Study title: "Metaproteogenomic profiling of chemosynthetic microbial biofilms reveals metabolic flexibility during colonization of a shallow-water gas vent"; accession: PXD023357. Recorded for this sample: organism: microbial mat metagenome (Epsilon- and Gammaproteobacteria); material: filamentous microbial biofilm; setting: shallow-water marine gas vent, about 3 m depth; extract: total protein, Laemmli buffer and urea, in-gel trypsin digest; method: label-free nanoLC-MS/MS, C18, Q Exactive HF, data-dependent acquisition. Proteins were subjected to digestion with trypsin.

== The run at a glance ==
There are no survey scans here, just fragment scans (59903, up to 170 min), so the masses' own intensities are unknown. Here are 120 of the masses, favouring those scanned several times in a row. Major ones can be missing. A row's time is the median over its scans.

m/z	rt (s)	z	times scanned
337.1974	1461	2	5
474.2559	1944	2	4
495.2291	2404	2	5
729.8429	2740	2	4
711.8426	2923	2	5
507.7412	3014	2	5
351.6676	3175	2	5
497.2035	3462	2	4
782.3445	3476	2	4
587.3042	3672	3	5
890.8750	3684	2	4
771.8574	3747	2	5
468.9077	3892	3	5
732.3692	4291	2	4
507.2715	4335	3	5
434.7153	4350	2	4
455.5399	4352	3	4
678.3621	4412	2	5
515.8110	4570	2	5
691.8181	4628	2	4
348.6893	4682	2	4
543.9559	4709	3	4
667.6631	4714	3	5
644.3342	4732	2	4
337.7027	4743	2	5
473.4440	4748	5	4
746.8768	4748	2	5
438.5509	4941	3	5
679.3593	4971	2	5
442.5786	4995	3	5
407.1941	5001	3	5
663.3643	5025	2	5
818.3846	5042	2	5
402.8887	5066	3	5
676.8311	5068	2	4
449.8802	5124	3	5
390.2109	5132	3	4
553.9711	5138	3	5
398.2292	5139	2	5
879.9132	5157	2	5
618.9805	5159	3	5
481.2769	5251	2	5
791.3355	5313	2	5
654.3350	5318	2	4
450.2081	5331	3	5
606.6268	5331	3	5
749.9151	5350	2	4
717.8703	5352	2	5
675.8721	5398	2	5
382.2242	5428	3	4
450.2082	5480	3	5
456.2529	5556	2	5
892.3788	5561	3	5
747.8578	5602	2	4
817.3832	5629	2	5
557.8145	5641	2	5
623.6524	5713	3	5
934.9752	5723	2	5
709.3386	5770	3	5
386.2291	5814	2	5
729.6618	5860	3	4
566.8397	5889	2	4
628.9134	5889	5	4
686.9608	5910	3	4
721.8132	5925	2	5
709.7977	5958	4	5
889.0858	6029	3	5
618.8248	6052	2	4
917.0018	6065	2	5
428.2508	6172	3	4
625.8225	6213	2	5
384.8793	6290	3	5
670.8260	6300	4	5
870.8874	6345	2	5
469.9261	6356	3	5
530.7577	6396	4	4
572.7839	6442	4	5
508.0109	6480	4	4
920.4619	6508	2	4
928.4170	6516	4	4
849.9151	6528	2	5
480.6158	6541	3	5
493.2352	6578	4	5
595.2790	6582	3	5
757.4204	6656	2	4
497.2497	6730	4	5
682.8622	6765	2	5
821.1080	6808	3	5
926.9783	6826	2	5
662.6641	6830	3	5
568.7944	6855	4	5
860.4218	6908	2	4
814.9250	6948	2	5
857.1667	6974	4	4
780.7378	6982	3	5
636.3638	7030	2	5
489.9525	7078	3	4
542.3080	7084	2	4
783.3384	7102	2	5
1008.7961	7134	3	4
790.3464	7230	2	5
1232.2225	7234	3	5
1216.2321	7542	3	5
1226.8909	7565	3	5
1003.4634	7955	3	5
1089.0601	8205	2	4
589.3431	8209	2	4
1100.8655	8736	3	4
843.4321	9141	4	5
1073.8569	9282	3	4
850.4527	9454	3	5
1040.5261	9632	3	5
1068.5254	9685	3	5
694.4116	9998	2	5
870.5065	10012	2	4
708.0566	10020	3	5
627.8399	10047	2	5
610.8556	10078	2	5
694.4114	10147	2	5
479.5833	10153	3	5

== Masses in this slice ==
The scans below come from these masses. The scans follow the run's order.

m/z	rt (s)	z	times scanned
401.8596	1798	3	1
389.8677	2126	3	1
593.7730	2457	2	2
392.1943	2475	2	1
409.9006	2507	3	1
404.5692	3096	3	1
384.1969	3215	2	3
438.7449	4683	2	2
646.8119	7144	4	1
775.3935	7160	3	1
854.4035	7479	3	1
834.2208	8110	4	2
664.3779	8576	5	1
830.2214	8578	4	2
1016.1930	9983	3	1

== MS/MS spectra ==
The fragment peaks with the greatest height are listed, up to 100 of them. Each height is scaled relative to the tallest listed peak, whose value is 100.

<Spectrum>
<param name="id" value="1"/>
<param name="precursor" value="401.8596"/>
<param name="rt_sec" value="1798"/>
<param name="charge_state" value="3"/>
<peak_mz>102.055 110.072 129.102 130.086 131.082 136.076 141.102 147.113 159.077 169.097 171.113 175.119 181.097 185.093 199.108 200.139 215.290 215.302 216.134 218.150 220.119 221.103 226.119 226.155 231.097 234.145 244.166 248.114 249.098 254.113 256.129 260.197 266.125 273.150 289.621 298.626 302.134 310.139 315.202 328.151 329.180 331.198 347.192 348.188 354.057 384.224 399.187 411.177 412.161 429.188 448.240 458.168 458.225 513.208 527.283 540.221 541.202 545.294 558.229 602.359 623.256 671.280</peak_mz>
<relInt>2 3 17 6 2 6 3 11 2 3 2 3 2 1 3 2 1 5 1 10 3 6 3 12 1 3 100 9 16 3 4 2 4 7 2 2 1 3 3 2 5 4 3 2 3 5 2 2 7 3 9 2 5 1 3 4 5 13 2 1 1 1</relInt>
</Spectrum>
Match: QHYETPTEAK [very high, 99%]
Assigned peaks:
| m/z | ion |
|---|---|
| 102.055 | immonium E |
| 110.072 | immonium H |
| 129.102 | y1-H2O |
| 130.086 | y1-NH3 |
| 136.076 | immonium Y |
| 147.113 | y1 |
| 200.139 | y2-H2O |
| 218.150 | y2 |
| 248.114 | b2-H2O |
| 249.098 | b2-NH3 |
| 266.125 | b2 |
| 273.150 | y5 2+ |
| 302.134 | int(TEA) |
| 310.139 | int(ETP-H2O) |
| 328.151 | int(ETP) |
| 329.180 | y3-H2O |
| 347.192 | y3 |
| 399.187 | int(PTEA) |
| 411.177 | b3-H2O |
| 412.161 | b3-NH3 |
| 429.188 | b3 |
| 448.240 | y4 |
| 527.283 | y5-H2O |
| 540.221 | b4-H2O |
| 541.202 | b4-NH3 |
| 545.294 | y5 |
| 558.229 | b4 |

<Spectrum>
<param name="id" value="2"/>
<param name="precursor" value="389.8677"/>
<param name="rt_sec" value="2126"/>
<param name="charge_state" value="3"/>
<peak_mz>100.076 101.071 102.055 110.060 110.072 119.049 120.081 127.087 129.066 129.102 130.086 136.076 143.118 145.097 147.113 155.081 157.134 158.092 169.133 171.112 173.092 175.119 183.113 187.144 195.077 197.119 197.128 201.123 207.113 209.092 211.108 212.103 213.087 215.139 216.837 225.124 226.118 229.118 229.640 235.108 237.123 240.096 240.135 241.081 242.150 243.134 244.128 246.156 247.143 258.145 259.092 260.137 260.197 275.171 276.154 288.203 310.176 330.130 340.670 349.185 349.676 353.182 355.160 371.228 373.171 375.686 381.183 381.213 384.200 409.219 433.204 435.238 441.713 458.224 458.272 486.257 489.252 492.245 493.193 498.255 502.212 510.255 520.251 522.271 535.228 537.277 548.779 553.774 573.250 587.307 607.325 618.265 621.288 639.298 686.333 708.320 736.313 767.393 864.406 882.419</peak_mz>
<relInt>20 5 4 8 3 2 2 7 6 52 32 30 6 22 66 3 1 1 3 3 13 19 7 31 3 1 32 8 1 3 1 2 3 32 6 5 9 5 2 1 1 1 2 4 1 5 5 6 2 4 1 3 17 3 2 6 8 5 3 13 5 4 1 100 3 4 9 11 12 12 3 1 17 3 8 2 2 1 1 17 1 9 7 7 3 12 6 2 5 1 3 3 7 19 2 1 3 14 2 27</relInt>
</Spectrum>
Match: ATLDKEEAYK [very high, 99%]
Assigned peaks:
| m/z | ion |
|---|---|
| 102.055 | immonium E |
| 129.102 | y1-H2O |
| 130.086 | y1-NH3 |
| 136.076 | immonium Y |
| 145.097 | a2 |
| 147.113 | y1 |
| 155.081 | b2-H2O |
| 173.092 | b2 |
| 310.176 | y2 |
| 330.130 | int(EEA) |
| 355.160 | int(DKE-H2O) |
| 373.171 | int(DKE) |
| 375.686 | y6-NH3 2+ |
| 381.213 | y3 |
| 384.200 | y6 2+ |
| 433.204 | y7-NH3 2+ |
| 441.713 | y7 2+ |
| 458.224 | int(KEEA) |
| 486.257 | int(LDKE) |
| 489.252 | y8-H2O 2+ |
| 492.245 | y4-H2O |
| 493.193 | int(EEAY) |
| 498.255 | y8 2+ |
| 502.212 | int(DKEE) |
| 510.255 | y4 |
| 548.779 | y9 2+ |
| 621.288 | y5-H2O |
| 639.298 | y5 |
| 767.393 | y6 |
| 864.406 | y7-H2O |
| 882.419 | y7 |

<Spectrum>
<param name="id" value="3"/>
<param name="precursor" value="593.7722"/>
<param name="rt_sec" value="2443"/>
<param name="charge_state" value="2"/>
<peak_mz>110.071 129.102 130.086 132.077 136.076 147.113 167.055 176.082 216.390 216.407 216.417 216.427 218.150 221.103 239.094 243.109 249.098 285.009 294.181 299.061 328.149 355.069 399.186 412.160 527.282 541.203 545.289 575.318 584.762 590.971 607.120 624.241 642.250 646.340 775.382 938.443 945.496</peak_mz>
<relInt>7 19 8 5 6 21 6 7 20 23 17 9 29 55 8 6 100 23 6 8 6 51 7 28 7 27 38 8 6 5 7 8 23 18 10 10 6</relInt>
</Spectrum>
Compared with scan 1, this peptide measures about 17.03 Da lighter. Recurring here: that scan's y1, y2 and y5. Moved by the same mass: that scan's b2 to 249.098, b3 to 412.160, b4 to 541.203.
Match: [Gln->pyro-Glu]-QHYETPTEAK [very high, 99%]
Assigned peaks:
| m/z | ion |
|---|---|
| 110.071 | immonium H |
| 129.102 | y1-H2O |
| 130.086 | y1-NH3 |
| 136.076 | immonium Y |
| 147.113 | y1 |
| 218.150 | y2 |
| 221.103 | a2 |
| 249.098 | b2 |
| 328.149 | int(ETP) |
| 399.186 | int(PTEA) |
| 412.160 | b3 |
| 527.282 | y5-H2O |
| 541.203 | b4 |
| 545.289 | y5 |
| 584.762 | parent-H2O 2+ |
| 624.241 | b5-H2O |
| 642.250 | b5 |
| 646.340 | y6 |
| 775.382 | y7 |
| 938.443 | y8 |

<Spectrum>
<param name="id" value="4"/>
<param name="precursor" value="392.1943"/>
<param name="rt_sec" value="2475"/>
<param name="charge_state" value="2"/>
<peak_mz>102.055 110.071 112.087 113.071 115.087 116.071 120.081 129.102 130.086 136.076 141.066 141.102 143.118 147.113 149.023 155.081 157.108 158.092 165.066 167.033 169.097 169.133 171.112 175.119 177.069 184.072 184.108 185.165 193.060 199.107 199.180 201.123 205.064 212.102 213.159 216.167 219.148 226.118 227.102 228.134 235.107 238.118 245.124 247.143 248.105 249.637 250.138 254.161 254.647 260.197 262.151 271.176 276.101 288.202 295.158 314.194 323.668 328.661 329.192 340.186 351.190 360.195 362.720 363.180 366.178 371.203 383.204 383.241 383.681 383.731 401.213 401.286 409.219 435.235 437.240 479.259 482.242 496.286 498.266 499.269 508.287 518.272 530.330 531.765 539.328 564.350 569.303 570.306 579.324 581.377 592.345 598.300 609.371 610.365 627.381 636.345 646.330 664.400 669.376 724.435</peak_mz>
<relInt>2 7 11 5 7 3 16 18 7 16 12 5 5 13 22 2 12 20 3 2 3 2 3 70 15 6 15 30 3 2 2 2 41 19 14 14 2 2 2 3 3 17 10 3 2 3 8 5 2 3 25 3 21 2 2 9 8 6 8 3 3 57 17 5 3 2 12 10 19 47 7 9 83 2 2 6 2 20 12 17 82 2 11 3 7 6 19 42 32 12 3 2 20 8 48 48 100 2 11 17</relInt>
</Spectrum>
Match: M[Oxidation]GAVFSR [very high, 99%]
Assigned peaks:
| m/z | ion |
|---|---|
| 112.087 | immonium R-NH3 |
| 120.081 | immonium F |
| 141.066 | b2-CH4SO |
| 157.108 | y1-H2O |
| 158.092 | y1-NH3 |
| 175.119 | y1 |
| 177.069 | a2 |
| 205.064 | b2 |
| 212.102 | b3-CH4SO |
| 228.134 | int(GAV) |
| 245.124 | y2-NH3 |
| 248.105 | a3 |
| 254.647 | y4 2+ |
| 262.151 | y2 |
| 276.101 | b3 |
| 360.195 | parent-CH4SO 2+ |
| 383.681 | parent-NH3 2+ |
| 409.219 | y3 |
| 508.287 | y4 |
| 579.324 | y5 |
| 636.345 | y6 |

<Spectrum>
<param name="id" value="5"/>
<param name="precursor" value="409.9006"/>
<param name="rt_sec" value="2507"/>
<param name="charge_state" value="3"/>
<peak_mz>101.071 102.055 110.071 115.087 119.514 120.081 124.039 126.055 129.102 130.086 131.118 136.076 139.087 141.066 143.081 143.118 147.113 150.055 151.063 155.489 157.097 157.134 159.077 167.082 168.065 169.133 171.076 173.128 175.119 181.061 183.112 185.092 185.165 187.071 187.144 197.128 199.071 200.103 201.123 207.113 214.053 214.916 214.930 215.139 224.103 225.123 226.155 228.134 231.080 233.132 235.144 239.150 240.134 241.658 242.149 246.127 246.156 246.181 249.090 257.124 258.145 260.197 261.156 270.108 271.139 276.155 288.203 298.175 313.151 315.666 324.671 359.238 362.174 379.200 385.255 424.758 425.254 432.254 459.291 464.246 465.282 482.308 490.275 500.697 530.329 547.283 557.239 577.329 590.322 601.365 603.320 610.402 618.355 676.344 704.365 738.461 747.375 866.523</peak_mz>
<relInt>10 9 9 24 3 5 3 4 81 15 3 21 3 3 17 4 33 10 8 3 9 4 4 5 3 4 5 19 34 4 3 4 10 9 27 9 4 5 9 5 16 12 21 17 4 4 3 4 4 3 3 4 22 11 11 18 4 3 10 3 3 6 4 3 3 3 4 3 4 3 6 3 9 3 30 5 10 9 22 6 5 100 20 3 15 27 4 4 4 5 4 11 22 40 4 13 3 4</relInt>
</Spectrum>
Match: TM[Oxidation]LQQKPPIR [very high, 99%]
Assigned peaks:
| m/z | ion |
|---|---|
| 101.071 | immonium Q |
| 175.119 | y1 |
| 185.092 | b2-CH4SO |
| 231.080 | b2-H2O |
| 241.658 | y4 2+ |
| 249.090 | b2 |
| 288.203 | y2 |
| 298.175 | b3-CH4SO |
| 362.174 | b3 |
| 385.255 | y3 |
| 425.254 | y7-NH3 2+ |
| 465.282 | y4-NH3 |
| 482.308 | y4 |
| 610.402 | y5 |
| 738.461 | y6 |
| 866.523 | y7 |

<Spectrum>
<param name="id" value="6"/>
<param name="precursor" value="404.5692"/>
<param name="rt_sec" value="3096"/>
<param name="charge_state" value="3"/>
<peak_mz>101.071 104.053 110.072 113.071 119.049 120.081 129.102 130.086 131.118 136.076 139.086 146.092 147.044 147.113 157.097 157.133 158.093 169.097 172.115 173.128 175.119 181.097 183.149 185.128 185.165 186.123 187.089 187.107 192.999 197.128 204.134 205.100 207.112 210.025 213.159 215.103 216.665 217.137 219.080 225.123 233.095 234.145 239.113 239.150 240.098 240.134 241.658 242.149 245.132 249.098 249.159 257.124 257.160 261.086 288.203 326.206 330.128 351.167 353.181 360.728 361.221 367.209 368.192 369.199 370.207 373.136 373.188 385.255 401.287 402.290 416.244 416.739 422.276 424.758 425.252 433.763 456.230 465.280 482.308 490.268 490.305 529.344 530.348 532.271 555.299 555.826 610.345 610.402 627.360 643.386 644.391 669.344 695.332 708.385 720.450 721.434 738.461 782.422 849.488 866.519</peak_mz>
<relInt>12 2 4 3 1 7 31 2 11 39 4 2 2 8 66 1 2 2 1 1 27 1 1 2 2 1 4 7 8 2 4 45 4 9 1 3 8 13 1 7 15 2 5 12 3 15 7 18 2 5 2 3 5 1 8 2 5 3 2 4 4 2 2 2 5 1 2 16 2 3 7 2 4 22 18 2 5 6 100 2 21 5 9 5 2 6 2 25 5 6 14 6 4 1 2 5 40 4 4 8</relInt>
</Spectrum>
Compared with scan 5, this peptide measures about 15.99 Da lighter. Recurring here: that scan's y1, y2, y3, y4, y4 2+, y5, y6 and y7. Moved by the same mass: that scan's b2 to 233.095.
Match: TMLQQKPPIR [very high, 99%]
Assigned peaks:
| m/z | ion |
|---|---|
| 101.071 | immonium Q |
| 104.053 | immonium M |
| 158.093 | y1-NH3 |
| 175.119 | y1 |
| 205.100 | a2 |
| 217.137 | int(ML-CO) |
| 233.095 | b2 |
| 241.658 | y4 2+ |
| 242.149 | int(LQ) |
| 245.132 | int(ML) |
| 257.124 | int(QQ) |
| 257.160 | int(QK) |
| 288.203 | y2 |
| 361.221 | y6-NH3 2+ |
| 370.207 | int(LQQ) |
| 373.188 | int(MLQ) |
| 385.255 | y3 |
| 425.252 | y7-NH3 2+ |
| 433.763 | y7 2+ |
| 456.230 | b4-H2O |
| 465.280 | y4-NH3 |
| 482.308 | y4 |
| 490.305 | y8 2+ |
| 555.826 | y9 2+ |
| 610.402 | y5 |
| 721.434 | y6-NH3 |
| 738.461 | y6 |
| 849.488 | y7-NH3 |
| 866.519 | y7 |

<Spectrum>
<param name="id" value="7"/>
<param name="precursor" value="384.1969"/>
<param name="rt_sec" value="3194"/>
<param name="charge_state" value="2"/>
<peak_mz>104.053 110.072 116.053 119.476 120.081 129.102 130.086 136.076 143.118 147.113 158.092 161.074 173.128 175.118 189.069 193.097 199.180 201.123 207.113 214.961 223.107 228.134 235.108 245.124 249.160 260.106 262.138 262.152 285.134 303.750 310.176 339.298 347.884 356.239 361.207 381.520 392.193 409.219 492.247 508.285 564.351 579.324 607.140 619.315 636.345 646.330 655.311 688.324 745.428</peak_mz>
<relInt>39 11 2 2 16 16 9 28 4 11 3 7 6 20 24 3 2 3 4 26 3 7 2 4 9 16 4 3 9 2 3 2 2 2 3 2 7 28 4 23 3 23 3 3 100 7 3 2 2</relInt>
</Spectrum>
Against scan 4, the neutral mass is about 15.99 Da lighter. Recurring here: that scan's y1, y2, y3, y4, y5 and y6. Moved by the same mass: that scan's b2 to 189.069, b3 to 260.106.
Match: MGAVFSR [very high, 99%]
Assigned peaks:
| m/z | ion |
|---|---|
| 104.053 | immonium M |
| 120.081 | immonium F |
| 158.092 | y1-NH3 |
| 161.074 | a2 |
| 175.118 | y1 |
| 189.069 | b2 |
| 207.113 | int(FS-CO) |
| 228.134 | int(GAV) |
| 235.108 | int(FS) |
| 245.124 | y2-NH3 |
| 260.106 | b3 |
| 262.152 | y2 |
| 392.193 | y3-NH3 |
| 409.219 | y3 |
| 508.285 | y4 |
| 579.324 | y5 |
| 619.315 | y6-NH3 |
| 636.345 | y6 |

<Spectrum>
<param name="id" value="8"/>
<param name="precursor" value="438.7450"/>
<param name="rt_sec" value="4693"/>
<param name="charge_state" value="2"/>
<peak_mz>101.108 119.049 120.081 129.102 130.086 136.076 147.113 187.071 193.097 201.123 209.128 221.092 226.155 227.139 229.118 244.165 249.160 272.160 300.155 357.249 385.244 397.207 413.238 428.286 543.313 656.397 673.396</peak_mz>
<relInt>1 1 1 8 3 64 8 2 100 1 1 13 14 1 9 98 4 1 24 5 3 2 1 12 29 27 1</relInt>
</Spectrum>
Match: GYIDALPK [very high, 99%]
Assigned peaks:
| m/z | ion |
|---|---|
| 101.108 | immonium K |
| 129.102 | y1-H2O |
| 130.086 | y1-NH3 |
| 136.076 | immonium Y |
| 147.113 | y1 |
| 187.071 | int(DA) |
| 193.097 | a2 |
| 201.123 | int(ID-CO) |
| 221.092 | b2 |
| 226.155 | y2-H2O |
| 227.139 | y2-NH3 |
| 229.118 | int(ID) |
| 244.165 | y2 |
| 272.160 | y5 2+ |
| 300.155 | int(IDA) |
| 357.249 | y3 |
| 397.207 | int(DALP) |
| 413.238 | int(IDAL) |
| 428.286 | y4 |
| 543.313 | y5 |
| 656.397 | y6 |

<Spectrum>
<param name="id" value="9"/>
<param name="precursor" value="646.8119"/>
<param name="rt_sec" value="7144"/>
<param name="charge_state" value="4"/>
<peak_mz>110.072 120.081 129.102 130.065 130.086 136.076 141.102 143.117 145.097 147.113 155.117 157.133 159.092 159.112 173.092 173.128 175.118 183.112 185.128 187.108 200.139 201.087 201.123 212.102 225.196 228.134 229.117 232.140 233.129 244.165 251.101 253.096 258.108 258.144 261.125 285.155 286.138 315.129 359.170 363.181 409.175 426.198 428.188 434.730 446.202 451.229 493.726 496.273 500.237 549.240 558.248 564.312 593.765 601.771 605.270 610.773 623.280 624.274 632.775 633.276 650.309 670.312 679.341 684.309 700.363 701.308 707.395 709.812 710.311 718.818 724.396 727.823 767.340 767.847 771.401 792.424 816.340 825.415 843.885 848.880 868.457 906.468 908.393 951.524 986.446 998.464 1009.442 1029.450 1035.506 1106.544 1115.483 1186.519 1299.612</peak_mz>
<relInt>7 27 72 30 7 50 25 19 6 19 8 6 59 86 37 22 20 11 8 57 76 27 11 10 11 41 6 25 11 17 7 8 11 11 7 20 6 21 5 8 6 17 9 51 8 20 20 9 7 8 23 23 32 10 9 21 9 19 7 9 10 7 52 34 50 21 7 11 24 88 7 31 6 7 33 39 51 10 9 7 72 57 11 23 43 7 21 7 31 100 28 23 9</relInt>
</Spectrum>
Match: ATGQEHFHTPNFSPYPAGFSYVK at M+2 [very high, 99%]
Assigned peaks:
| m/z | ion |
|---|---|
| 110.072 | immonium H |
| 120.081 | immonium F |
| 129.102 | y1-H2O |
| 130.086 | y1-NH3 |
| 136.076 | immonium Y |
| 145.097 | a2 |
| 147.113 | y1 |
| 173.092 | b2 |
| 212.102 | b3-H2O |
| 315.129 | int(GQE) |
| 359.170 | int(PNF) |
| 434.730 | y8 2+ |
| 446.202 | int(PNFS) |
| 496.273 | y4 |
| 601.771 | b11-H2O 2+ |
| 610.773 | b11 2+ |
| 623.280 | int(PAGFSY) |
| 624.274 | b6 |
| 684.309 | b12 2+ |
| 700.363 | y6 |
| 718.818 | b13-H2O 2+ |
| 727.823 | b13 2+ |
| 767.340 | b14-H2O 2+ |
| 767.847 | b14-NH3 2+ |
| 771.401 | y7 |
| 848.880 | b15-H2O 2+ |
| 868.457 | y8 |
| 908.393 | b8 |
| 1009.442 | b9 |

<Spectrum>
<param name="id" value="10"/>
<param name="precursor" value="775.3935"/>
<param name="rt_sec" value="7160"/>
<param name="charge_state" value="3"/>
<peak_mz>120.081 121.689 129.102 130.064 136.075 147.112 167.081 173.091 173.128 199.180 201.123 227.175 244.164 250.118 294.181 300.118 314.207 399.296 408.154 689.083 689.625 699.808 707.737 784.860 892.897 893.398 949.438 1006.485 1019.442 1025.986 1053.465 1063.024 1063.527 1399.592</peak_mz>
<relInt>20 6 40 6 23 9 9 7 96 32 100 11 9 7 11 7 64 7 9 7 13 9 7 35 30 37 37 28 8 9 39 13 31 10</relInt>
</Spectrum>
Match: no confident match

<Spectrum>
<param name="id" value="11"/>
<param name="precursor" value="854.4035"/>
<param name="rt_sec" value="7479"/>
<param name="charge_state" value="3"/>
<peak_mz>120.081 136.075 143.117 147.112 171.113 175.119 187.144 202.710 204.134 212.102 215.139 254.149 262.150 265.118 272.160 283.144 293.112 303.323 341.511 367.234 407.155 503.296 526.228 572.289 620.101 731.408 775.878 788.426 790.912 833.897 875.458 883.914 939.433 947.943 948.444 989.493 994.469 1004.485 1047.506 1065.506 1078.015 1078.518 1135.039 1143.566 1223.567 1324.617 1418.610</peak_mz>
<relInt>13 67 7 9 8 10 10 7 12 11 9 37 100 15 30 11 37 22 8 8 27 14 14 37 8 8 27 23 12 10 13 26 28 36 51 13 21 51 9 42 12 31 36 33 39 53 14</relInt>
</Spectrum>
Match: YENFIQTDASINPGNSGGALIDSR plus a sodium ion in place of a proton (+21.982 Da), site not determined [high, 90%]
Assigned peaks:
| m/z | ion |
|---|---|
| 120.081 | immonium F |
| 136.075 | immonium Y |
| 175.119 | y1 |
| 212.102 | int(NP) |
| 254.149 | int(ASI-H2O) |
| 262.150 | y2 |
| 265.118 | a2 |
| 272.160 | int(ASI) |
| 293.112 | b2 |
| 407.155 | b3 |
| 572.289 | y12 2+ |
| 731.408 | y7 |
| 788.426 | y8 |
| 875.458 | y9 |
| 883.914 | y18 2+ |
| 939.433 | y19-NH3 2+ |
| 947.943 | y19 2+ |
| 948.444 | y19 2+ 13C |
| 989.493 | y10 |
| 1004.485 | y20 2+ |
| 1078.015 | y21 2+ |
| 1135.039 | y22 2+ |
| 1143.566 | y12 |
| 1418.610 | b12 |

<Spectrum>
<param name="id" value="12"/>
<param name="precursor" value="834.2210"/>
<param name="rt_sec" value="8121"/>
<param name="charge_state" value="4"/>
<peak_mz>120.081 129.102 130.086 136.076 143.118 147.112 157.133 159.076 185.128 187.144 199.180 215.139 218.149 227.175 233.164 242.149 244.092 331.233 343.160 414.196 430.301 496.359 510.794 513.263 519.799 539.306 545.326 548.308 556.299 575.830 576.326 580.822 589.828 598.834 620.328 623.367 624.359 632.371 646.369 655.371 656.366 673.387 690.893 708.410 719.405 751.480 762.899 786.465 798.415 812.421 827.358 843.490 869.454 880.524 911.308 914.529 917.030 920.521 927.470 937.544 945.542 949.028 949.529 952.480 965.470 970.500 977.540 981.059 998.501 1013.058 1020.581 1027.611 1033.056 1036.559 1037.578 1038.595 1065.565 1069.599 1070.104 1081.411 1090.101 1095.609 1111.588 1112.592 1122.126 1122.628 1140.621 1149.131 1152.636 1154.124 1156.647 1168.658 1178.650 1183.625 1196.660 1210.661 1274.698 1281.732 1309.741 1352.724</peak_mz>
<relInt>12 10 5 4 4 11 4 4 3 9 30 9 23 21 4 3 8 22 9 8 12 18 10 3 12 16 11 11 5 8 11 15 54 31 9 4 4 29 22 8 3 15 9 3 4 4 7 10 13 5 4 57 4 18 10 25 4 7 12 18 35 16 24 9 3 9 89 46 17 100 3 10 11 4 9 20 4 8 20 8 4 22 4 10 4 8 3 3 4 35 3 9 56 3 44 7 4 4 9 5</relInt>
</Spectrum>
Match: IILRPASEGTGTIAGGAM[Oxidation]RPVLELAGIQDVIAK [very high, 99%]
Assigned peaks:
| m/z | ion |
|---|---|
| 129.102 | y1-H2O |
| 130.086 | y1-NH3 |
| 147.112 | y1 |
| 157.133 | int(IA-CO) |
| 159.076 | int(AS) |
| 185.128 | int(IA) |
| 187.144 | int(TI-CO) |
| 199.180 | a2 |
| 215.139 | int(TI) |
| 218.149 | y2 |
| 227.175 | b2 |
| 242.149 | int(IQ) |
| 244.092 | int(QD) |
| 331.233 | y3 |
| 343.160 | int(QDV) |
| 414.196 | int(GIQD) |
| 430.301 | y4 |
| 496.359 | b4 |
| 510.794 | b10-H2O 2+ |
| 519.799 | b10 2+ |
| 539.306 | b11-H2O 2+ |
| 545.326 | y5 |
| 548.308 | b11 2+ |
| 589.828 | b12-H2O 2+ |
| 598.834 | b12 2+ |
| 646.369 | b13-H2O 2+ |
| 655.371 | b13 2+ |
| 656.366 | y6-NH3 |
| 673.387 | y6 |
| 690.893 | b14 2+ |
| 719.405 | b15 2+ |
| 751.480 | b7 |
| 786.465 | y7 |
| 843.490 | y8 |
| 880.524 | b8 |
| 914.529 | y9 |
| 917.030 | y18-CH4SO 2+ |
| 920.521 | y17 2+ |
| 937.544 | b9 |
| 945.542 | y19-CH4SO 2+ |
| 949.028 | y18 2+ |
| 949.529 | y18 2+ 13C |
| 977.540 | y19 2+ |
| 981.059 | y20-CH4SO 2+ |
| 1013.058 | y20 2+ |
| 1020.581 | b10-H2O |
| 1027.611 | y10 |
| 1033.056 | b21 2+ |
| 1036.559 | y31 3+ |
| 1038.595 | b10 |
| 1069.599 | y21 2+ |
| 1070.104 | y21 2+ 13C |
| 1095.609 | b11 |
| 1154.124 | b23 2+ |
| 1156.647 | y11 |
| 1168.658 | a12 |
| 1178.650 | b12-H2O |
| 1196.660 | b12 |
| 1210.661 | b24 2+ |
| 1274.698 | b26 2+ |
| 1309.741 | b13 |

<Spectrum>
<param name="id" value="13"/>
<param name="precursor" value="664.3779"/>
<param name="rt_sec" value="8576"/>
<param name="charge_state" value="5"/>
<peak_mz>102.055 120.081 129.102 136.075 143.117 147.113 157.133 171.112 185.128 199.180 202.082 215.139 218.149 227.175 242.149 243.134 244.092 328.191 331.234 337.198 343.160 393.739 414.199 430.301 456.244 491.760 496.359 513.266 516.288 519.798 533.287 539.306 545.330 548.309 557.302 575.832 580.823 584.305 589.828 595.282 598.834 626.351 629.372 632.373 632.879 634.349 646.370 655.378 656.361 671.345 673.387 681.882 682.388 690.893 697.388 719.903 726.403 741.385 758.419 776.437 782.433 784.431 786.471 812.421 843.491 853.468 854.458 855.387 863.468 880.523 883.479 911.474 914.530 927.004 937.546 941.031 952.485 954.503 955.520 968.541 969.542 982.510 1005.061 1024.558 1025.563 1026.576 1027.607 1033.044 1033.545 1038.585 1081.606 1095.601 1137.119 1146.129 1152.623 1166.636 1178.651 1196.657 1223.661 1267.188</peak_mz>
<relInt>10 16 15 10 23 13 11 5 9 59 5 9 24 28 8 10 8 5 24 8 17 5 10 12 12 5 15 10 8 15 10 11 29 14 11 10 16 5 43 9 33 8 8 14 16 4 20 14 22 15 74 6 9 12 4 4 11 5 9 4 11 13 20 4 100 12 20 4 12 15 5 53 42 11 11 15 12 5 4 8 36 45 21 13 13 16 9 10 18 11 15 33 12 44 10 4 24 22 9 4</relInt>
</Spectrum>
Relative to scan 12, this peptide measures about 16.00 Da lighter. The peaks in common include scan 12's y3, y4, y5, y6, y7, y8, y9 and y10. Shifted by that mass, divided by the ion's charge: that scan's b23 2+ to 1146.129, y18 2+ to 941.031, y19 2+ to 969.542, y20 2+ to 1005.061.
Match: IILRPASEGTGTIAGGAMRPVLELAGIQDVIAK [very high, 99%]
Assigned peaks:
| m/z | ion |
|---|---|
| 102.055 | immonium E |
| 129.102 | y1-H2O |
| 143.117 | int(GI-CO) |
| 147.113 | y1 |
| 157.133 | int(IA-CO) |
| 171.112 | int(GI) |
| 185.128 | int(IA) |
| 199.180 | a2 |
| 215.139 | int(TI) |
| 218.149 | y2 |
| 227.175 | b2 |
| 242.149 | int(IQ) |
| 243.134 | int(LE) |
| 244.092 | int(QD) |
| 328.191 | y6-H2O 2+ |
| 331.234 | y3 |
| 337.198 | y6 2+ |
| 343.160 | int(QDV) |
| 393.739 | y7 2+ |
| 414.199 | int(GIQD) |
| 430.301 | y4 |
| 456.244 | int(IQDV) |
| 496.359 | b4 |
| 519.798 | b10 2+ |
| 539.306 | b11-H2O 2+ |
| 545.330 | y5 |
| 548.309 | b11 2+ |
| 589.828 | b12-H2O 2+ |
| 598.834 | b12 2+ |
| 646.370 | b13-H2O 2+ |
| 655.378 | b13 2+ |
| 656.361 | y6-NH3 |
| 673.387 | y6 |
| 681.882 | b14-H2O 2+ |
| 682.388 | b14-H2O 2+ 13C |
| 690.893 | b14 2+ |
| 786.471 | y7 |
| 843.491 | y8 |
| 880.523 | b8 |
| 914.530 | y9 |
| 927.004 | b19 2+ |
| 937.546 | b9 |
| 941.031 | y18 2+ |
| 969.542 | y19 2+ |
| 1005.061 | y20 2+ |
| 1027.607 | y10 |
| 1038.585 | b10 |
| 1081.606 | b22 2+ |
| 1137.119 | b23-H2O 2+ |
| 1146.129 | b23 2+ |
| 1178.651 | b12-H2O |
| 1196.657 | b12 |
Probably co-isolated: THNLEPYFESFINNLR (3+, m/z 665.33): y4 516.288, b5 595.282, y5 629.372, y6 776.437, y7 863.468

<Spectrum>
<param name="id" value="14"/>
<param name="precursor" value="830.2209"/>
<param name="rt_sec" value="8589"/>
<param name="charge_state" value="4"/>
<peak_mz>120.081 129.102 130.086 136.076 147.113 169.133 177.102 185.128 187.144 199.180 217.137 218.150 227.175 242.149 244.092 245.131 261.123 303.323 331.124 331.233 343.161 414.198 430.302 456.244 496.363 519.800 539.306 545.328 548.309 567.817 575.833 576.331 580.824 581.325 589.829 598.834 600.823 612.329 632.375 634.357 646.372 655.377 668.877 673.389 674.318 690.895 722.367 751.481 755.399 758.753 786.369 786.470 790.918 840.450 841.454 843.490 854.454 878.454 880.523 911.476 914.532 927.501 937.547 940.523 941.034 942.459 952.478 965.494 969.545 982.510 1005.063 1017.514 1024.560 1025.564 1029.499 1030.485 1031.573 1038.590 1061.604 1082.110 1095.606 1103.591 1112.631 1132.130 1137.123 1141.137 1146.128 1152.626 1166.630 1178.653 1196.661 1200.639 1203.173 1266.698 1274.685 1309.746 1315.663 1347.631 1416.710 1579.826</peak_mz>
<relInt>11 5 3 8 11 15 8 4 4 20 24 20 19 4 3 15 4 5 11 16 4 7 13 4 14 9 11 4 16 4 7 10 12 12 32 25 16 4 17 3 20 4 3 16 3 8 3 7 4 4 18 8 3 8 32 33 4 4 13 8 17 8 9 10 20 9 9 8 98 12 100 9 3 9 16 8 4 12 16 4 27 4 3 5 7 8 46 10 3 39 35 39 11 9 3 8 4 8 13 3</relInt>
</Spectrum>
Same neutral mass as scan 13, in a different charge state and at about the same time. Shared peaks include scan 13's y5, y6, y7, y8, y9, y18 2+, y19 2+ and y20 2+.
Match: IILRPASEGTGTIAGGAMRPVLELAGIQDVIAK [very high, 99%]
Assigned peaks:
| m/z | ion |
|---|---|
| 129.102 | y1-H2O |
| 130.086 | y1-NH3 |
| 147.113 | y1 |
| 185.128 | int(IA) |
| 199.180 | a2 |
| 218.150 | y2 |
| 227.175 | b2 |
| 242.149 | int(IQ) |
| 244.092 | int(QD) |
| 331.233 | y3 |
| 343.161 | int(QDV) |
| 414.198 | int(GIQD) |
| 430.302 | y4 |
| 456.244 | int(IQDV) |
| 496.363 | b4 |
| 519.800 | b10 2+ |
| 539.306 | b11-H2O 2+ |
| 545.328 | y5 |
| 548.309 | b11 2+ |
| 589.829 | b12-H2O 2+ |
| 598.834 | b12 2+ |
| 646.372 | b13-H2O 2+ |
| 655.377 | b13 2+ |
| 673.389 | y6 |
| 690.895 | b14 2+ |
| 751.481 | b7 |
| 786.470 | y7 |
| 843.490 | y8 |
| 880.523 | b8 |
| 914.532 | y9 |
| 937.547 | b9 |
| 941.034 | y18 2+ |
| 969.545 | y19 2+ |
| 1005.063 | y20 2+ |
| 1038.590 | b10 |
| 1061.604 | y21 2+ |
| 1095.606 | b11 |
| 1132.130 | y23-NH3 2+ |
| 1137.123 | b23-H2O 2+ |
| 1146.128 | b23 2+ |
| 1178.653 | b12-H2O |
| 1196.661 | b12 |
| 1266.698 | b26 2+ |
| 1309.746 | b13 |

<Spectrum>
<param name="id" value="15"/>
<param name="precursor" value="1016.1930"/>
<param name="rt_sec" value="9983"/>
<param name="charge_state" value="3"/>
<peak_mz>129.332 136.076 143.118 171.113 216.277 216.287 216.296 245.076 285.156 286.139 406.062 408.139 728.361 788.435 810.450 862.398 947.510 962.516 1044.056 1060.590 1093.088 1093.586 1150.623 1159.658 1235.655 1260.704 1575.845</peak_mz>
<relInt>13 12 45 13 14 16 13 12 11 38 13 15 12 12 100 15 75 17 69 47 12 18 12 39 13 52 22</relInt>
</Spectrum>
Match: AVDEYGNLVYSFIDTVTVLHPYYVIR [high, 90%]
Assigned peaks:
| m/z | ion |
|---|---|
| 136.076 | immonium Y |
| 143.118 | a2 |
| 171.113 | b2 |
| 245.076 | int(DE) |
| 285.156 | int(GNL) |
| 286.139 | b3 |
| 408.139 | int(DEY) |
| 788.435 | y13 2+ |
| 810.450 | y6 |
| 862.398 | b8 |
| 947.510 | y7 |
| 1060.590 | y8 |
| 1093.088 | y18 2+ |
| 1093.586 | y18 2+ 13C |
| 1159.658 | y9 |
| 1260.704 | y10 |
| 1575.845 | y13 |

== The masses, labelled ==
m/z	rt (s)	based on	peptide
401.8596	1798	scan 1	QHYETPTEAK
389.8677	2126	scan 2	ATLDKEEAYK
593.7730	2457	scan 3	[Gln->pyro-Glu]-QHYETPTEAK
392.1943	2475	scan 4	M[Oxidation]GAVFSR
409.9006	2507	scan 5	TM[Oxidation]LQQKPPIR
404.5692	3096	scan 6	TMLQQKPPIR
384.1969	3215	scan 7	MGAVFSR
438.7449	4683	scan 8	GYIDALPK
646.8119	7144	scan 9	ATGQEHFHTPNFSPYPAGFSYVK at M+2
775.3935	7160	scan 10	unknown
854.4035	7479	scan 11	YENFIQTDASINPGNSGGALIDSR with a sodium ion in place of a proton (+21.982 Da); the site is not settled
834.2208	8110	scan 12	IILRPASEGTGTIAGGAM[Oxidation]RPVLELAGIQDVIAK
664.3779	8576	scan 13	IILRPASEGTGTIAGGAMRPVLELAGIQDVIAK
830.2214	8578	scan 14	IILRPASEGTGTIAGGAMRPVLELAGIQDVIAK
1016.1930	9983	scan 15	AVDEYGNLVYSFIDTVTVLHPYYVIR